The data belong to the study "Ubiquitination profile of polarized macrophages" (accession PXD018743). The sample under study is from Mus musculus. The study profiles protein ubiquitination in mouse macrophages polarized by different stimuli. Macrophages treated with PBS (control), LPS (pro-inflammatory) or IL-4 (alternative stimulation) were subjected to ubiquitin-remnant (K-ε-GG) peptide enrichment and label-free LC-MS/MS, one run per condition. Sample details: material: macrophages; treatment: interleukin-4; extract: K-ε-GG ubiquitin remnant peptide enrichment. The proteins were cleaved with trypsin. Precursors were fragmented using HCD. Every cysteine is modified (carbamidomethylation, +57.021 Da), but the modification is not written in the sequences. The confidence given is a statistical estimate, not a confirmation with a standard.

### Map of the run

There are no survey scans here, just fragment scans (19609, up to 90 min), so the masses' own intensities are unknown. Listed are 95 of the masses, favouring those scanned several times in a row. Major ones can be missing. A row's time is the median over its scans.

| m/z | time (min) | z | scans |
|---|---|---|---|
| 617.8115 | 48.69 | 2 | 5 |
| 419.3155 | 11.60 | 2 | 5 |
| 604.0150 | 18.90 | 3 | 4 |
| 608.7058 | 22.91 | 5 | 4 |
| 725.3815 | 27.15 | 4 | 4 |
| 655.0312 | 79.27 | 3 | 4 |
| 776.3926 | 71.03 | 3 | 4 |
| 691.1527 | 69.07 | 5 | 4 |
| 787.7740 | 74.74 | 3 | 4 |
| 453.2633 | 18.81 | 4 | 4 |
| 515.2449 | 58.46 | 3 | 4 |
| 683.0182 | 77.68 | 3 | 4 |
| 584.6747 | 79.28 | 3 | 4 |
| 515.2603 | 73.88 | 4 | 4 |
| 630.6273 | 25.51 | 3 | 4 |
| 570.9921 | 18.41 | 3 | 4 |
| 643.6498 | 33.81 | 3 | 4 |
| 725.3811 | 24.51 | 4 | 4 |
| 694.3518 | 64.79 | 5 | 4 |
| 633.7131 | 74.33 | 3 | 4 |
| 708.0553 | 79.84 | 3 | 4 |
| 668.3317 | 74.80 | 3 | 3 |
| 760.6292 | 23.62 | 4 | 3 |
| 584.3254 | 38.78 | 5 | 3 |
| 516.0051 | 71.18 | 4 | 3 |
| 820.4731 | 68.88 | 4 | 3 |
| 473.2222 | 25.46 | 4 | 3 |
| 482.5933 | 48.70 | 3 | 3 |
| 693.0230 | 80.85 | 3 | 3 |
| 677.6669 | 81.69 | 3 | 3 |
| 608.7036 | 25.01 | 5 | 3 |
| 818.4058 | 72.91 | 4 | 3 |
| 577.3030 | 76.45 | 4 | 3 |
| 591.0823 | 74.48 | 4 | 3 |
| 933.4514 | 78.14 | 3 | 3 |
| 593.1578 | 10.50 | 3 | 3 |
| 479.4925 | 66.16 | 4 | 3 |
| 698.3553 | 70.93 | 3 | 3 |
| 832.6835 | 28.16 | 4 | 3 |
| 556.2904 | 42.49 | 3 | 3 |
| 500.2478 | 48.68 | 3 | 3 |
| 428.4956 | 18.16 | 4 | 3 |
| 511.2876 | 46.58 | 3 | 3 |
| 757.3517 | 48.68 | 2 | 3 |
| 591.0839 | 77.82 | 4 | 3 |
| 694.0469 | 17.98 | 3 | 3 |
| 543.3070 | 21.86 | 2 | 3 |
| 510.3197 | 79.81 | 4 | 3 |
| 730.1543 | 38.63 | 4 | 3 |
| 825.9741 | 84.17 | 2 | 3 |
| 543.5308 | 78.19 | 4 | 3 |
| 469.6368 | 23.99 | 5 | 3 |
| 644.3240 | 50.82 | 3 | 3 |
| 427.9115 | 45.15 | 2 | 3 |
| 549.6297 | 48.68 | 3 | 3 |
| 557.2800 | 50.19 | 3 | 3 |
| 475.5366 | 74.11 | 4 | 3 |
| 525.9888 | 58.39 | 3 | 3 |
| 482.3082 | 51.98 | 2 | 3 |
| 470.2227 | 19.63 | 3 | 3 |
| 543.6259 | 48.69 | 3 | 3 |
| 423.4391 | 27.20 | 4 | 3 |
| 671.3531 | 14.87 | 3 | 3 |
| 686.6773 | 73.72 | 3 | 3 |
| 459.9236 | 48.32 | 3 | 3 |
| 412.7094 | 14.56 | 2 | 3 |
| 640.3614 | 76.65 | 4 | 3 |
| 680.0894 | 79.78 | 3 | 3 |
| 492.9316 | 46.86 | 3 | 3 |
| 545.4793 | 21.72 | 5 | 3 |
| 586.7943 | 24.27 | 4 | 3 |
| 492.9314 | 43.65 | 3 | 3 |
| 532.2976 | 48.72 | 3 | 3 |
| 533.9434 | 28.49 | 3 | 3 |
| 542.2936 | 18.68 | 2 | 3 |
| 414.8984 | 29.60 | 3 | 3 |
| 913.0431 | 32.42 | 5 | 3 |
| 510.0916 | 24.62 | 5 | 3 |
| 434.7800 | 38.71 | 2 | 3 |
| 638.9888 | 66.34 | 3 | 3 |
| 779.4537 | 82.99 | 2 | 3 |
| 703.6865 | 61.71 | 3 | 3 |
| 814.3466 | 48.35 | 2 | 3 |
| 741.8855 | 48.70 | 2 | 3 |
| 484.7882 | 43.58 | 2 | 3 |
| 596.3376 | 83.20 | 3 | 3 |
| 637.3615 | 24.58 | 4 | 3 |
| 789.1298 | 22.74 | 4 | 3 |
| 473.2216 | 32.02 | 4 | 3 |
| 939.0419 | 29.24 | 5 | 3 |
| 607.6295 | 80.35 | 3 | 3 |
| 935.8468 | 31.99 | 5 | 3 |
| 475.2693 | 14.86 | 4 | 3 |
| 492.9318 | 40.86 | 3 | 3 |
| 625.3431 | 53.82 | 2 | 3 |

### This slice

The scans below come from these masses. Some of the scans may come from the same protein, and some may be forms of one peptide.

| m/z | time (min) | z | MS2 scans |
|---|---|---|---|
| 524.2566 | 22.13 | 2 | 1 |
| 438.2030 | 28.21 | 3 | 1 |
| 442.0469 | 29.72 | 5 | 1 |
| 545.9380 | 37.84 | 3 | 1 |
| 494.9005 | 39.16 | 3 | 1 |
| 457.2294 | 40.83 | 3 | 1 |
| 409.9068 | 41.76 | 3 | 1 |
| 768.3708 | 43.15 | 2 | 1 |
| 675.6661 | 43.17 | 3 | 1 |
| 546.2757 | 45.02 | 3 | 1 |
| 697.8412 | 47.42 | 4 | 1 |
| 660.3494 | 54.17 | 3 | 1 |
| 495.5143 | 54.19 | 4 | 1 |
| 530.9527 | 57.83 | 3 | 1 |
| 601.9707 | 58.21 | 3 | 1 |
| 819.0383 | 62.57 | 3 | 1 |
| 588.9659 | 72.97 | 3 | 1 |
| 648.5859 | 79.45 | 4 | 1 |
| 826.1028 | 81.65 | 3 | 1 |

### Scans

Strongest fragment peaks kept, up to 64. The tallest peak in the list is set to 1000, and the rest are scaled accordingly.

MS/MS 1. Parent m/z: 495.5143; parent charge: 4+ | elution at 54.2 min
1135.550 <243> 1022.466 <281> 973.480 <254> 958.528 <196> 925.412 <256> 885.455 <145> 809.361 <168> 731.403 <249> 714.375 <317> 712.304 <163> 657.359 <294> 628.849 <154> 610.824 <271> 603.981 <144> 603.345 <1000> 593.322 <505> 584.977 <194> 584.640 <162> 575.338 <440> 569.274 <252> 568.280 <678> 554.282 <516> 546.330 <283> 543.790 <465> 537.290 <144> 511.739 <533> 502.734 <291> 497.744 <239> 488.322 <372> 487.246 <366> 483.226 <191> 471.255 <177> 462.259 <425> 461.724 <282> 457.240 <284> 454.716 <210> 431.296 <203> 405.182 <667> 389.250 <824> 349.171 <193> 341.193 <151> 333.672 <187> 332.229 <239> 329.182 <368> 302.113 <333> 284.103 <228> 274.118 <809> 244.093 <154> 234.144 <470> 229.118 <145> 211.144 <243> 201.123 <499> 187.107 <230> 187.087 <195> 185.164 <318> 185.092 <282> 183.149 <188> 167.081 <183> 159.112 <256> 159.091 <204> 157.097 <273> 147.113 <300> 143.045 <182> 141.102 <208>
Candidate: IPSVSWHDVGGLQDVK(gg)K
Confidence: 0.98
Peaks accounted for: y1 = 147.113; imm(W) = 159.091; a2 = 183.149; b2 = 211.144; y2 = 389.250; int DVK(gg) = 457.240; b8^2 = 461.724; y8-NH3^2 = 471.255; y3 = 488.322; b11^2 = 568.280; y4 = 603.345; y5-NH3 = 714.375; y5 = 731.403; y8 = 958.528; b11 = 1135.550

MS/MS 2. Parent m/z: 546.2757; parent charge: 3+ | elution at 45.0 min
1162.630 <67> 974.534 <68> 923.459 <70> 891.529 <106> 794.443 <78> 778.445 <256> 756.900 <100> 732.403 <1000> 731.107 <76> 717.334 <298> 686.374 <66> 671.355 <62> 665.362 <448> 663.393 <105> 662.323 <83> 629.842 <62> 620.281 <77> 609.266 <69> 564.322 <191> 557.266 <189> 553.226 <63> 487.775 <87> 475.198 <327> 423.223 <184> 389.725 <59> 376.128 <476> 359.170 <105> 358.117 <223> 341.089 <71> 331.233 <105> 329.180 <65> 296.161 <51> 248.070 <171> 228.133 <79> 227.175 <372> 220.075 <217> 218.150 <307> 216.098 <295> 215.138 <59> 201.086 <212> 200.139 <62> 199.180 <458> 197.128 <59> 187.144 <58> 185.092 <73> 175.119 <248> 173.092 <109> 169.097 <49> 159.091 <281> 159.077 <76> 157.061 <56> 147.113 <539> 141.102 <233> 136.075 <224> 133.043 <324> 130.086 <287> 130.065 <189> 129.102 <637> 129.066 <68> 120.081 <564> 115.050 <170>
Candidate: CSQVSTK(gg)WSQLAK
Confidence: 0.99
Peaks accounted for: y1-H2O = 129.102; y1-NH3 = 130.086; a1 = 133.043; y1 = 147.113; imm(W) = 159.091; y2-H2O = 200.139; y2 = 218.150; a2 = 220.075; b2 = 248.070; int SQL = 329.180; y3 = 331.233; b3-H2O = 358.117; b3 = 376.128; b4 = 475.198; y7^2 = 487.775; y11-H2O^2 = 686.374; y6 = 732.403; y7 = 974.534; y9 = 1162.630

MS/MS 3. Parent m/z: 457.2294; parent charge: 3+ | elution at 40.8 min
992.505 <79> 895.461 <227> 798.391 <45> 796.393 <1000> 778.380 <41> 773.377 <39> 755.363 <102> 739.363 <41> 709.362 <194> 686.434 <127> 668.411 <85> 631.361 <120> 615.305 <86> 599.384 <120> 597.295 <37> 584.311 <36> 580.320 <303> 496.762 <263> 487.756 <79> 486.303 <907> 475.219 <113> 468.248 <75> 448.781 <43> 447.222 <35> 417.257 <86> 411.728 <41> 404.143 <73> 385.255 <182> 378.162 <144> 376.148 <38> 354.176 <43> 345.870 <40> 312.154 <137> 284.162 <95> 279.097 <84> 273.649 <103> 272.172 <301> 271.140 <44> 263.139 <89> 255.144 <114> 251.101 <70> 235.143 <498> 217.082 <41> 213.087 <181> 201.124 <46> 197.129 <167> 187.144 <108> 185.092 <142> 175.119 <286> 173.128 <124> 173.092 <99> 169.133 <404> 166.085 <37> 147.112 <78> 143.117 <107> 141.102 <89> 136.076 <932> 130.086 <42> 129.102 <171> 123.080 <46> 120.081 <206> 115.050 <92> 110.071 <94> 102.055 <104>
Candidate: VYDPVSEYK(gg)R
Confidence: 0.99
Peaks accounted for: imm(E) = 102.055; imm(Y) = 136.076; int PV-CO = 169.133; y1 = 175.119; int DP-CO = 185.092; int PV = 197.129; int DP = 213.087; int SE = 217.082; a2 = 235.143; int YD-CO = 251.101; b2 = 263.139; int YD = 279.097; int PVS = 284.162; int DPV = 312.154; int YDP = 376.148; b3 = 378.162; y2 = 417.257; a4 = 447.222; b4 = 475.219; y7-H2O^2 = 487.756; y7^2 = 496.762; y3 = 580.320; y4 = 709.362; y5-H2O = 778.380; y5 = 796.393; y6 = 895.461; y7 = 992.505

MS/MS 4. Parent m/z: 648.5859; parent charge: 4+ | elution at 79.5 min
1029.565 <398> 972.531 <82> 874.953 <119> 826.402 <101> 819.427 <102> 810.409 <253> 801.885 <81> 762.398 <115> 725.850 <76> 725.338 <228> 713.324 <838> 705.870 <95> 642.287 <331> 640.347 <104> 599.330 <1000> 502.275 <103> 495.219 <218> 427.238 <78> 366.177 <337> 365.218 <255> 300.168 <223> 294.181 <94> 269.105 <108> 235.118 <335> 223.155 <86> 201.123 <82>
Candidate: DLHEFALQNLMHIGPLYPHAFK
Confidence: 0.99
Peaks accounted for: a2 = 201.123; int PH = 235.118; int MH = 269.105; y2 = 294.181; y5^2 = 300.168; y3 = 365.218; b3 = 366.177; y11^3 = 427.238; b4 = 495.219; y4 = 502.275; y5 = 599.330; y11^2 = 640.347; b5 = 642.287; y12^2 = 705.870; b6 = 713.324; b12^2 = 725.338; y6 = 762.398; b14-NH3^2 = 801.885; b14^2 = 810.409; y14^2 = 819.427; b7 = 826.402; y15-NH3^2 = 874.953; y8 = 972.531; y9 = 1029.565

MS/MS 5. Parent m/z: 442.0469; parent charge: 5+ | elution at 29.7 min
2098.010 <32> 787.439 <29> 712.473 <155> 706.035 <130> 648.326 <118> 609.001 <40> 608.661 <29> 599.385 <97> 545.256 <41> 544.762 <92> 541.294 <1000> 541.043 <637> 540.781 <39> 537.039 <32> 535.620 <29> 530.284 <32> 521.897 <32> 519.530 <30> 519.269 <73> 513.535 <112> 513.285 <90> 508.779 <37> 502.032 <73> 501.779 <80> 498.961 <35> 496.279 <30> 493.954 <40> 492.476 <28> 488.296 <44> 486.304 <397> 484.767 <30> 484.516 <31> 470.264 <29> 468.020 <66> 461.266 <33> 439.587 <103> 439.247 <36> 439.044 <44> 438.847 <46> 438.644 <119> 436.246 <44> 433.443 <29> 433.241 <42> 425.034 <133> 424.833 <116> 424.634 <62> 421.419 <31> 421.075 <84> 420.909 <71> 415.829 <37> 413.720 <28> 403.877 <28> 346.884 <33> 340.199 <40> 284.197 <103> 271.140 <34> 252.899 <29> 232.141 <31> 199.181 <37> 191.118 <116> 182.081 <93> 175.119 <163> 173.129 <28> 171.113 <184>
Candidate: no confident match

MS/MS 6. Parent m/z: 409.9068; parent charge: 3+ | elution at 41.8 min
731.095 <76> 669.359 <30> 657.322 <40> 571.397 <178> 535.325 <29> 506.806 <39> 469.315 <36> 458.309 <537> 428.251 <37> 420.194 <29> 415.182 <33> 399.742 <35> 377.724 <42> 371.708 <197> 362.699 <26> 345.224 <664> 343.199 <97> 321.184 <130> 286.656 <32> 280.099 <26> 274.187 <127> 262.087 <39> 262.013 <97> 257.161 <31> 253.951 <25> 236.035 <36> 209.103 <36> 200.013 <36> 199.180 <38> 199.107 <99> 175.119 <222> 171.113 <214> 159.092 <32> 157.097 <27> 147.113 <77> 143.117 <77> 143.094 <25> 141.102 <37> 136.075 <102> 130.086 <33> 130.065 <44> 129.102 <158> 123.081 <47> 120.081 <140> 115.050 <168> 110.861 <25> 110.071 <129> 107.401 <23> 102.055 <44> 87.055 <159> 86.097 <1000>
Candidate: TPSEK(gg)LLAVR
Confidence: 0.99
Peaks accounted for: imm(L/I) = 86.097; imm(E) = 102.055; a2 = 171.113; y1 = 175.119; b2 = 199.107; y2-NH3 = 257.161; y2 = 274.187; y3 = 345.224; b4 = 415.182; y4 = 458.309; int K(gg)LL = 469.315; y5 = 571.397; b5 = 657.322; int PSEK(gg)L = 669.359

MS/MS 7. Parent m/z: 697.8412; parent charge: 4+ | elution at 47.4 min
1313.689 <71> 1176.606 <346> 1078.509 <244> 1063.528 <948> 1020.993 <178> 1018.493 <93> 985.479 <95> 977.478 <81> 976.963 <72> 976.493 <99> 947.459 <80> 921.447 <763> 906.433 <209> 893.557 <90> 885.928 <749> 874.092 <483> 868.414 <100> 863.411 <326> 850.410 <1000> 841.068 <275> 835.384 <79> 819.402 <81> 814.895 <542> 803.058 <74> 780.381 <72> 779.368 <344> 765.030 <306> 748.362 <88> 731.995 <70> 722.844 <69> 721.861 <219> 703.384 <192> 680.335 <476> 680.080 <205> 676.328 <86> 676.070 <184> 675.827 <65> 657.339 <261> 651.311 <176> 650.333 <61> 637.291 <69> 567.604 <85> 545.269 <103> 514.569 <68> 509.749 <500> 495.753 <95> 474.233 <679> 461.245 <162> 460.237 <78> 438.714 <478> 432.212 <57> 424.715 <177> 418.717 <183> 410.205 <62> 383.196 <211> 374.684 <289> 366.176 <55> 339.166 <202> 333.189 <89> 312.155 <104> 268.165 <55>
Candidate: APVDIHDAQAAAADEHLSICK(gg)QSAR
Confidence: 0.99
Peaks accounted for: b3 = 268.165; int PVD = 312.155; y3 = 333.189; int DIH = 366.176; b7^2 = 374.684; b4 = 383.196; b8^2 = 410.205; y6^2 = 432.212; y4 = 461.245; b9^2 = 474.233; b10^2 = 509.749; b11^2 = 545.269; y10^2 = 657.339; y24^4 = 680.080; y24^4 M+1 = 680.335; y5 = 703.384; y11^2 = 721.861; b7 = 748.362; y20^3 = 765.030; y12^2 = 779.368; y13^2 = 814.895; b8 = 819.402; y22^3 = 841.068; y14^2 = 850.410; y6 = 863.411; y23^3 = 874.092; y15^2 = 885.928; y24^3 = 906.433; y16^2 = 921.447; b9 = 947.459; y7 = 976.493; y17-NH3^2 = 976.963; y17^2 = 985.479; b10 = 1018.493; y18^2 = 1020.993; y8 = 1063.528; y19^2 = 1078.509; y9 = 1176.606; y10 = 1313.689

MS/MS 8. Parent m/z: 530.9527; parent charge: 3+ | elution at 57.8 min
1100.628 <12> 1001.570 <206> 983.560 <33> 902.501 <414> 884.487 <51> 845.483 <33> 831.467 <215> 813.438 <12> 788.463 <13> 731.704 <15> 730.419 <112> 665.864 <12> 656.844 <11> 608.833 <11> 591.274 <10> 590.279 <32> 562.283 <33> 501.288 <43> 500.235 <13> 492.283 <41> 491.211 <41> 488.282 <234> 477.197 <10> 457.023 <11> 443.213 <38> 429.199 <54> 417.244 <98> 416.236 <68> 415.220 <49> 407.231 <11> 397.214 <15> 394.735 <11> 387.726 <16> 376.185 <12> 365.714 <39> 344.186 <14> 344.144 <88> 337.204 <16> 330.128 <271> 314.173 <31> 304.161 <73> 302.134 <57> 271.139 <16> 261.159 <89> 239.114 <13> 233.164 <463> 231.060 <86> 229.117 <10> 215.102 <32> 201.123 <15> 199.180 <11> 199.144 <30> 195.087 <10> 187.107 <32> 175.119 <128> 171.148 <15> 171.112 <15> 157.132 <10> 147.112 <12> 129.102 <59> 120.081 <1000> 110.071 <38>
Candidate: FLDDVVATK(gg)ALER
Confidence: 0.99
Peaks accounted for: imm(F) = 120.081; int VA = 171.112; int VV-CO = 171.148; y1 = 175.119; int DV-CO = 187.107; int VV = 199.144; int LD-CO = 201.123; int DV = 215.102; int LD = 229.117; int DD = 231.060; a2 = 233.164; b2 = 261.159; y2 = 304.161; int DVV = 314.173; int DDV = 330.128; int LDD = 344.144; y5^2 = 365.714; b3 = 376.185; y6-H2O^2 = 407.231; y6^2 = 416.236; y3 = 417.244; int DDVV = 429.199; int LDDV = 443.213; y4 = 488.282; b4 = 491.211; y8-H2O^2 = 492.283; y8^2 = 501.288; a5 = 562.283; b5 = 590.279; y11-H2O^2 = 656.844; y5 = 730.419; y6 = 831.467; y7-H2O = 884.487; y7 = 902.501; y8-H2O = 983.560; y8 = 1001.570

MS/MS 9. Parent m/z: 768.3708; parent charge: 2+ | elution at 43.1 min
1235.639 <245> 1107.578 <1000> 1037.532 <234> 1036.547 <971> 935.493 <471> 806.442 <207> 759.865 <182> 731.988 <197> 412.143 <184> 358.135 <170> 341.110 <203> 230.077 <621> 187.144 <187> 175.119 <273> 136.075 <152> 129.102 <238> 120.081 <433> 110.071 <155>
Candidate: DNAGAATEEFIK(gg)R
Confidence: 0.90
Peaks accounted for: imm(F) = 120.081; y1 = 175.119; b2 = 230.077; b4-NH3 = 341.110; b4 = 358.135; b5-NH3 = 412.143; precursor-NH3^2 = 759.865; y6 = 935.493; y7 = 1036.547; y8 = 1107.578; y10 = 1235.639

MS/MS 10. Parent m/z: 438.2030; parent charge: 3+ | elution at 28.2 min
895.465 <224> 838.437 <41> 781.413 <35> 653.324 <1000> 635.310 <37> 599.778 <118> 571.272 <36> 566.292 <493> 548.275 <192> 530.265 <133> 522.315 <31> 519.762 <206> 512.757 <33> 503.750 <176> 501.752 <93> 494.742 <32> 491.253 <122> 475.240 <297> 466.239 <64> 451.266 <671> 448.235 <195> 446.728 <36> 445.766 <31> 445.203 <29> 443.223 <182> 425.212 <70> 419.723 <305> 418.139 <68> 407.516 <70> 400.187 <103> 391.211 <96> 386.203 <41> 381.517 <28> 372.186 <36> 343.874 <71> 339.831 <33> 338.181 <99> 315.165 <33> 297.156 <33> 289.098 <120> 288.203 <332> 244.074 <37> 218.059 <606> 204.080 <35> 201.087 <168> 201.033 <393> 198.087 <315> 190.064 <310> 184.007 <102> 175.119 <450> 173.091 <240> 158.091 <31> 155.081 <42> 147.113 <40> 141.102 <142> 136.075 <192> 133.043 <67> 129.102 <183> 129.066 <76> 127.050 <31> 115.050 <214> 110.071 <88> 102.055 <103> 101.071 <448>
Candidate: GCAEK(gg)SDYIR
Confidence: 0.99
Peaks accounted for: imm(E) = 102.055; imm(C(cam)) = 133.043; imm(Y) = 136.075; y1-NH3 = 158.091; int AE-CO = 173.091; y1 = 175.119; a2 = 190.064; int AE = 201.087; b2 = 218.059; y2 = 288.203; b3 = 289.098; int EK(gg) = 372.186; b4 = 418.139; int AEK(gg)-H2O = 425.212; int AEK(gg) = 443.223; int K(gg)SD = 445.203; y6^2 = 448.235; y3 = 451.266; y7-H2O^2 = 503.750; y7^2 = 512.757; y8^2 = 548.275; y4 = 566.292; y5-H2O = 635.310; y5 = 653.324; y6 = 895.465

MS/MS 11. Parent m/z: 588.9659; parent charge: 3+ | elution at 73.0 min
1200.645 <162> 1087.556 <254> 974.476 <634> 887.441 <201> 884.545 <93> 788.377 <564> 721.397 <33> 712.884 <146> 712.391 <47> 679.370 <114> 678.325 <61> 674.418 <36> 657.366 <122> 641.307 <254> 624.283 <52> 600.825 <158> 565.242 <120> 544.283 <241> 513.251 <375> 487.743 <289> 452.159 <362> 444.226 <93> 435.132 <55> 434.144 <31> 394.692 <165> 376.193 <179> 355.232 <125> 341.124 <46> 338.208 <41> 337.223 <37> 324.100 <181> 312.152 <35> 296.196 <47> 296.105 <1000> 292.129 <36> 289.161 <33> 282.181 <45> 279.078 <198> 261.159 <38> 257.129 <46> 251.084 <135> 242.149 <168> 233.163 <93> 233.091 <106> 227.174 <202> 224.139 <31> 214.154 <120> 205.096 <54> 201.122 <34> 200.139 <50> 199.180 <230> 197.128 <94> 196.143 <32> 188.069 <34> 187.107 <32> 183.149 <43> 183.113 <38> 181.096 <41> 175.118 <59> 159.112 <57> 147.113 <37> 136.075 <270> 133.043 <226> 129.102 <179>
Candidate: CYQLLLSVFQHSNR
Confidence: 0.99
Peaks accounted for: a1 = 133.043; imm(Y) = 136.075; int SV-CO = 159.112; y1 = 175.118; int LS-H2O = 183.113; int SV = 187.107; int LL-CO = 199.180; int LS = 201.122; int QL-CO = 214.154; int LL = 227.174; int QL = 242.149; y4^2 = 257.129; y2 = 289.161; int YQ = 292.129; a2 = 296.105; y5-H2O^2 = 312.152; b2 = 324.100; int QLL = 355.232; y3 = 376.193; y6^2 = 394.692; b3-H2O = 434.144; b3-NH3 = 435.132; y7^2 = 444.226; b3 = 452.159; y8^2 = 487.743; y4 = 513.251; y9^2 = 544.283; b4 = 565.242; y10^2 = 600.825; y5-NH3 = 624.283; y5 = 641.307; y11^2 = 657.366; b5 = 678.325; y12-H2O^2 = 712.391; y12-NH3^2 = 712.884; y12^2 = 721.397; y6 = 788.377; y7 = 887.441; y8 = 974.476; y9 = 1087.556; y10 = 1200.645

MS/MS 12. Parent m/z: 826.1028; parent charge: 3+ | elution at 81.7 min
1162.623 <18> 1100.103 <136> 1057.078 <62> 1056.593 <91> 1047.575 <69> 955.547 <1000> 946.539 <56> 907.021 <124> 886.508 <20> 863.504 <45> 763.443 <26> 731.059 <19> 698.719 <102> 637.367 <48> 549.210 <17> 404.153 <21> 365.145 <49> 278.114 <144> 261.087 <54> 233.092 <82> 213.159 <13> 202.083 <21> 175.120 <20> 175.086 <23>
Candidate: not identified

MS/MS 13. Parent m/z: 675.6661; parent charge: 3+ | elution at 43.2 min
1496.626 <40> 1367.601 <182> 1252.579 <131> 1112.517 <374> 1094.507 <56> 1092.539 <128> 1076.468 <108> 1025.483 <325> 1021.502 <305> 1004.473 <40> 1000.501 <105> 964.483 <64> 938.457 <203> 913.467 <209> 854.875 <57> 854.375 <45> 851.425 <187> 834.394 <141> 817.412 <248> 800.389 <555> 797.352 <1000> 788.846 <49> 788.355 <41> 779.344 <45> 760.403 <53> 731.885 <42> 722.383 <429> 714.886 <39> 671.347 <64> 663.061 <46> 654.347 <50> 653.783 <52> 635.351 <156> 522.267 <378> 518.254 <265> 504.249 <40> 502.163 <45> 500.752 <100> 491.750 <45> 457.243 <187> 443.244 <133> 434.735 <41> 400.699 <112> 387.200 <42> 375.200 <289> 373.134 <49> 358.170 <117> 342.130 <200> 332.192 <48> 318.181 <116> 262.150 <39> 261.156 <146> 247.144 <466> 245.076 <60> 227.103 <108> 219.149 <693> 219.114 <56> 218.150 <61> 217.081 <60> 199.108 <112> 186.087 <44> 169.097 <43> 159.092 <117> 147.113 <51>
Candidate: KK(gg)GQDELSSSESLFNNK
Confidence: 0.60
Other possibilities: K(gg)KGQDELSSSESLFNNK (confidence 0.40)
Peaks accounted for (top candidate): y1 = 147.113; int GQ = 186.087; int SE = 217.081; int DE = 245.076; y2 = 261.156; y5^2 = 318.181; y3-NH3 = 358.170; int QDE = 373.134; y3 = 375.200; b6^2 = 400.699; b7^2 = 457.243; b8-H2O^2 = 491.750; b8^2 = 500.752; y9-H2O^2 = 504.249; y4 = 522.267; y5 = 635.351; b5 = 671.347; y6 = 722.383; b6 = 800.389; y7-NH3 = 834.394; y7 = 851.425; b7 = 913.467; y8 = 938.457; b8 = 1000.501; y9 = 1025.483; y10-H2O = 1094.507; y10 = 1112.517

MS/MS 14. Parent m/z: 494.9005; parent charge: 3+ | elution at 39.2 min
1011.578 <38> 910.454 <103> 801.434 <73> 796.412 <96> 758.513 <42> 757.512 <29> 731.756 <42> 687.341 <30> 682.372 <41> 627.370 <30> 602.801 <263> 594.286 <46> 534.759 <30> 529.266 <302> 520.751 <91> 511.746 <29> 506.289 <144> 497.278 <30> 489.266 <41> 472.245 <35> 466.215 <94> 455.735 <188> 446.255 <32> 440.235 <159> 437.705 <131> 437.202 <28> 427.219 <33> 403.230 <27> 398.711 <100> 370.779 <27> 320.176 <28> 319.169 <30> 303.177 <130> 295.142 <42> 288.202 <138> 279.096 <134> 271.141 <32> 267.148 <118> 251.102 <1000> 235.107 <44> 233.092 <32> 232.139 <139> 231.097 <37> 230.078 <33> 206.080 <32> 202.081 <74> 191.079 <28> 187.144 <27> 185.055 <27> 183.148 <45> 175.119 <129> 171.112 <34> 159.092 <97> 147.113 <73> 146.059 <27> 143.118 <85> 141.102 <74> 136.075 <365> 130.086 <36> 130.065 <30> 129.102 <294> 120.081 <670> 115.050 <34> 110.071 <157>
Candidate: DYFFNNK(gg)HAGR
Confidence: 0.99
Peaks accounted for: imm(H) = 110.071; imm(F) = 120.081; imm(Y) = 136.075; y1 = 175.119; y2 = 232.139; a2 = 251.102; int FF-CO = 267.148; b2 = 279.096; int FF = 295.142; y3 = 303.177; y6^2 = 398.711; y4 = 440.235; y7^2 = 455.735; y8-NH3^2 = 520.751; y8^2 = 529.266; y9-NH3^2 = 594.286; y9^2 = 602.801; y5 = 682.372; y6 = 796.412; y7 = 910.454

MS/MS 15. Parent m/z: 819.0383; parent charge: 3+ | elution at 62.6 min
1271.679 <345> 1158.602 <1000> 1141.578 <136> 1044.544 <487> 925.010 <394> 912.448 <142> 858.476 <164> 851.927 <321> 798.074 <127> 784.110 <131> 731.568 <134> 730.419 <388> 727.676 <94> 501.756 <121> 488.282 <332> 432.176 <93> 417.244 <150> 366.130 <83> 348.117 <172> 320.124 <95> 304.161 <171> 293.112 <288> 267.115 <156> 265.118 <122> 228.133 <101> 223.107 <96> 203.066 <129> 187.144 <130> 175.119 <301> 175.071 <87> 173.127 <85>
Candidate: DSYEEESTDQINWQK(gg)ALER
Confidence: 0.99
Peaks accounted for: a2 = 175.071; y1 = 175.119; b2 = 203.066; int IN = 228.133; int YE-CO = 265.118; int YE = 293.112; y2 = 304.161; b3-H2O = 348.117; b3 = 366.130; y3 = 417.244; y4 = 488.282; y5 = 730.419; y13^2 = 851.927; y6 = 858.476; y8-NH3 = 1141.578; y8 = 1158.602; y9 = 1271.679

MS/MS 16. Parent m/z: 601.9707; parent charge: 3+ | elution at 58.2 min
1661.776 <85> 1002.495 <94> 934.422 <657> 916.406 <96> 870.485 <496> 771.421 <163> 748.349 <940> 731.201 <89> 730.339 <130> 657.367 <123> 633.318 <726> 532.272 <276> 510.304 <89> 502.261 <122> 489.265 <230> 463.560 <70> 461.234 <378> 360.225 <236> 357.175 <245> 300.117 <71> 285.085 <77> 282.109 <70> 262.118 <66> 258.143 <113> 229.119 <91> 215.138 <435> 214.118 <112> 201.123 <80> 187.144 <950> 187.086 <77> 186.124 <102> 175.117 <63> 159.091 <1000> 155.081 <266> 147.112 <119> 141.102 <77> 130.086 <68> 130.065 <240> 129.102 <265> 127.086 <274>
Candidate: GPIK(gg)FNVWDTAGQEK
Confidence: 0.99
Peaks accounted for: a2 = 127.086; y1-H2O = 129.102; y1-NH3 = 130.086; y1 = 147.112; b2 = 155.081; imm(W) = 159.091; int NV-CO = 186.124; int NV = 214.118; y2-H2O = 258.143; int FN = 262.118; y4 = 461.234; b4 = 510.304; y5 = 532.272; y6 = 633.318; b5 = 657.367; y7-H2O = 730.339; y7 = 748.349; b6 = 771.421; b7 = 870.485; y8-H2O = 916.406; y8 = 934.422

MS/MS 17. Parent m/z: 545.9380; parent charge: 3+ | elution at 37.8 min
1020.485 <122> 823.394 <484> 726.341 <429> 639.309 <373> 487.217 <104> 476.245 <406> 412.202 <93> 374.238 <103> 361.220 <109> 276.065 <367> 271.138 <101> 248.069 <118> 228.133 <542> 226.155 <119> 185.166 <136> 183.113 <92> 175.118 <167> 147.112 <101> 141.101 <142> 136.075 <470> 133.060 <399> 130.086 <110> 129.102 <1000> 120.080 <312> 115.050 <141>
Candidate: LNVK(gg)EDPSYDSVR
Confidence: 0.99
Peaks accounted for: imm(Y) = 136.075; y1 = 175.118; b2 = 228.133; y3 = 361.220; y7^2 = 412.202; y4 = 476.245; int K(gg)ED = 487.217; y5 = 639.309; y6 = 726.341; y7 = 823.394

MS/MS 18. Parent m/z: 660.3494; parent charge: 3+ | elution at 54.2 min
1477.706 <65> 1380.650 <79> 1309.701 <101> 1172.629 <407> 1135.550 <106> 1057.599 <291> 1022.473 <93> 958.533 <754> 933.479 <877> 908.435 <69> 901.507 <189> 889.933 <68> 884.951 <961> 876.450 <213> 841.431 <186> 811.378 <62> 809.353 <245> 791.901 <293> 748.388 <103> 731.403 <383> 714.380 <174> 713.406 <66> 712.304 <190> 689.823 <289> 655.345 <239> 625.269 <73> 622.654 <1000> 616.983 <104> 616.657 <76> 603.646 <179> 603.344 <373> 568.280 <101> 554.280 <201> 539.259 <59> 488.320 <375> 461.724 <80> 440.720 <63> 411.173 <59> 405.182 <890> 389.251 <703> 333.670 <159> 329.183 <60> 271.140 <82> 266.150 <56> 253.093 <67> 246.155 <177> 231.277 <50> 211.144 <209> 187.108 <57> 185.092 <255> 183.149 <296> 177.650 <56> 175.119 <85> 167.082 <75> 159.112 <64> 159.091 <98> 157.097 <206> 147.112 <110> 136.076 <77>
The same neutral mass as scan 1, in a different charge state and at about the same time. Shared peaks include scan 1's b11, b11^2, y1, y2, y3, y4, y5 and y8.
Candidate: IPSVSWHDVGGLQDVK(gg)K
Confidence: 0.95
Peaks accounted for: y1 = 147.112; int VG = 157.097; imm(W) = 159.091; int SV-CO = 159.112; int PS-H2O = 167.082; a2 = 183.149; int PS = 185.092; int SV = 187.108; b2 = 211.144; int HD = 253.093; y2 = 389.251; b8^2 = 461.724; y3 = 488.320; b11^2 = 568.280; y4 = 603.344; y16^3 = 622.654; y11^2 = 655.345; y5-NH3 = 714.380; y5 = 731.403; y12^2 = 748.388; y13^2 = 791.901; y14^2 = 841.431; y15^2 = 884.951; y7 = 901.507; y16^2 = 933.479; y8 = 958.533; y9 = 1057.599; b11 = 1135.550; y10 = 1172.629

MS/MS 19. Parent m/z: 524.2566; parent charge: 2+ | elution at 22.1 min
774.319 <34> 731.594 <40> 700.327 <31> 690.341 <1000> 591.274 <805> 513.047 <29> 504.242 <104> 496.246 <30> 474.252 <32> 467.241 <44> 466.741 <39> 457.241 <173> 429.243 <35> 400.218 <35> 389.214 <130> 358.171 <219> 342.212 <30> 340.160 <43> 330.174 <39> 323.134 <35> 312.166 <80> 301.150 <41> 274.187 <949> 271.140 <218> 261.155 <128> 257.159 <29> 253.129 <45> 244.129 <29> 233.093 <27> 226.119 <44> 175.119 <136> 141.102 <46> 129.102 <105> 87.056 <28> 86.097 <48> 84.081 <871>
Candidate: DK(gg)VSDDVR
Confidence: 0.99
Peaks accounted for: y1 = 175.119; y2-NH3 = 257.159; y2 = 274.187; a2 = 330.174; b2-H2O = 340.160; int K(gg)V = 342.212; b2 = 358.171; y3 = 389.214; a3 = 429.243; b3 = 457.241; y7^2 = 466.741; y7^2 M+1 = 467.241; y4 = 504.242; y5 = 591.274; y6 = 690.341; b6 = 774.319

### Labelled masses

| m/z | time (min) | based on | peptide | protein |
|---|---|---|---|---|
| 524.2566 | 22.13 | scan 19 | DK(gg)VSDDVR | Csf2ra |
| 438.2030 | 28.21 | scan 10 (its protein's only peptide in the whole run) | GCAEK(gg)SDYIR | Manf (rests on one peptide) |
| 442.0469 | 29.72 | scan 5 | no label | - |
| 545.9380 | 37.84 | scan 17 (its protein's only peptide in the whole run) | LNVK(gg)EDPSYDSVR | Fli1 (rests on one peptide) |
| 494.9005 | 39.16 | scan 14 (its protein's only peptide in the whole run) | DYFFNNK(gg)HAGR | Tubgcp6 (rests on one peptide) |
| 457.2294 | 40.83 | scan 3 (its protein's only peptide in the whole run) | VYDPVSEYK(gg)R | Mtmr1 (rests on one peptide) |
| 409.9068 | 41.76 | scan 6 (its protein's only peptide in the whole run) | TPSEK(gg)LLAVR | Smyd2 (rests on one peptide) |
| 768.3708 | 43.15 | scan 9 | DNAGAATEEFIK(gg)R | Aldoc |
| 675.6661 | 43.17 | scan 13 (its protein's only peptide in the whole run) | KK(gg)GQDELSSSESLFNNK (site uncertain) | Ifi203 (rests on one peptide) |
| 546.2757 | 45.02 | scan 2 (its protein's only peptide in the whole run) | CSQVSTK(gg)WSQLAK | Fbxl5 (rests on one peptide) |
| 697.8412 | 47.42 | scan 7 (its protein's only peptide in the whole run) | APVDIHDAQAAAADEHLSICK(gg)QSAR | Tab3 (rests on one peptide) |
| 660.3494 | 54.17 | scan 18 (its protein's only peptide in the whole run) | IPSVSWHDVGGLQDVK(gg)K | Pex6 (rests on one peptide) |
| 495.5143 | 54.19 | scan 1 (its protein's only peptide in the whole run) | IPSVSWHDVGGLQDVK(gg)K | Pex6 (rests on one peptide) |
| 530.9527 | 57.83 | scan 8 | FLDDVVATK(gg)ALER | Csf2ra |
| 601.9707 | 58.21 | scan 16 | GPIK(gg)FNVWDTAGQEK | Ran (or a close relative) |
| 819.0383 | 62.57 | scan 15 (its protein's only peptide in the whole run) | DSYEEESTDQINWQK(gg)ALER | Exd2 (rests on one peptide) |
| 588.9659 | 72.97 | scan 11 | CYQLLLSVFQHSNR | Heatr5b |
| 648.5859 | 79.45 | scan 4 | DLHEFALQNLMHIGPLYPHAFK | Heatr5b |
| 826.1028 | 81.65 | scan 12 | no label | - |

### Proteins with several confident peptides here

- Scans 4 and 11: 2 peptides of HEAT repeat-containing protein 5B (Heatr5b, Q8C547). These scans cover residues 1903-1916 and 2000-2021 of its 2070 residues.
- Scans 8 and 19: 2 peptides of Granulocyte-macrophage colony-stimulating factor receptor subunit alpha (Csf2ra, Q00941). These scans cover residues 213-225 and 368-375 of its 388 residues.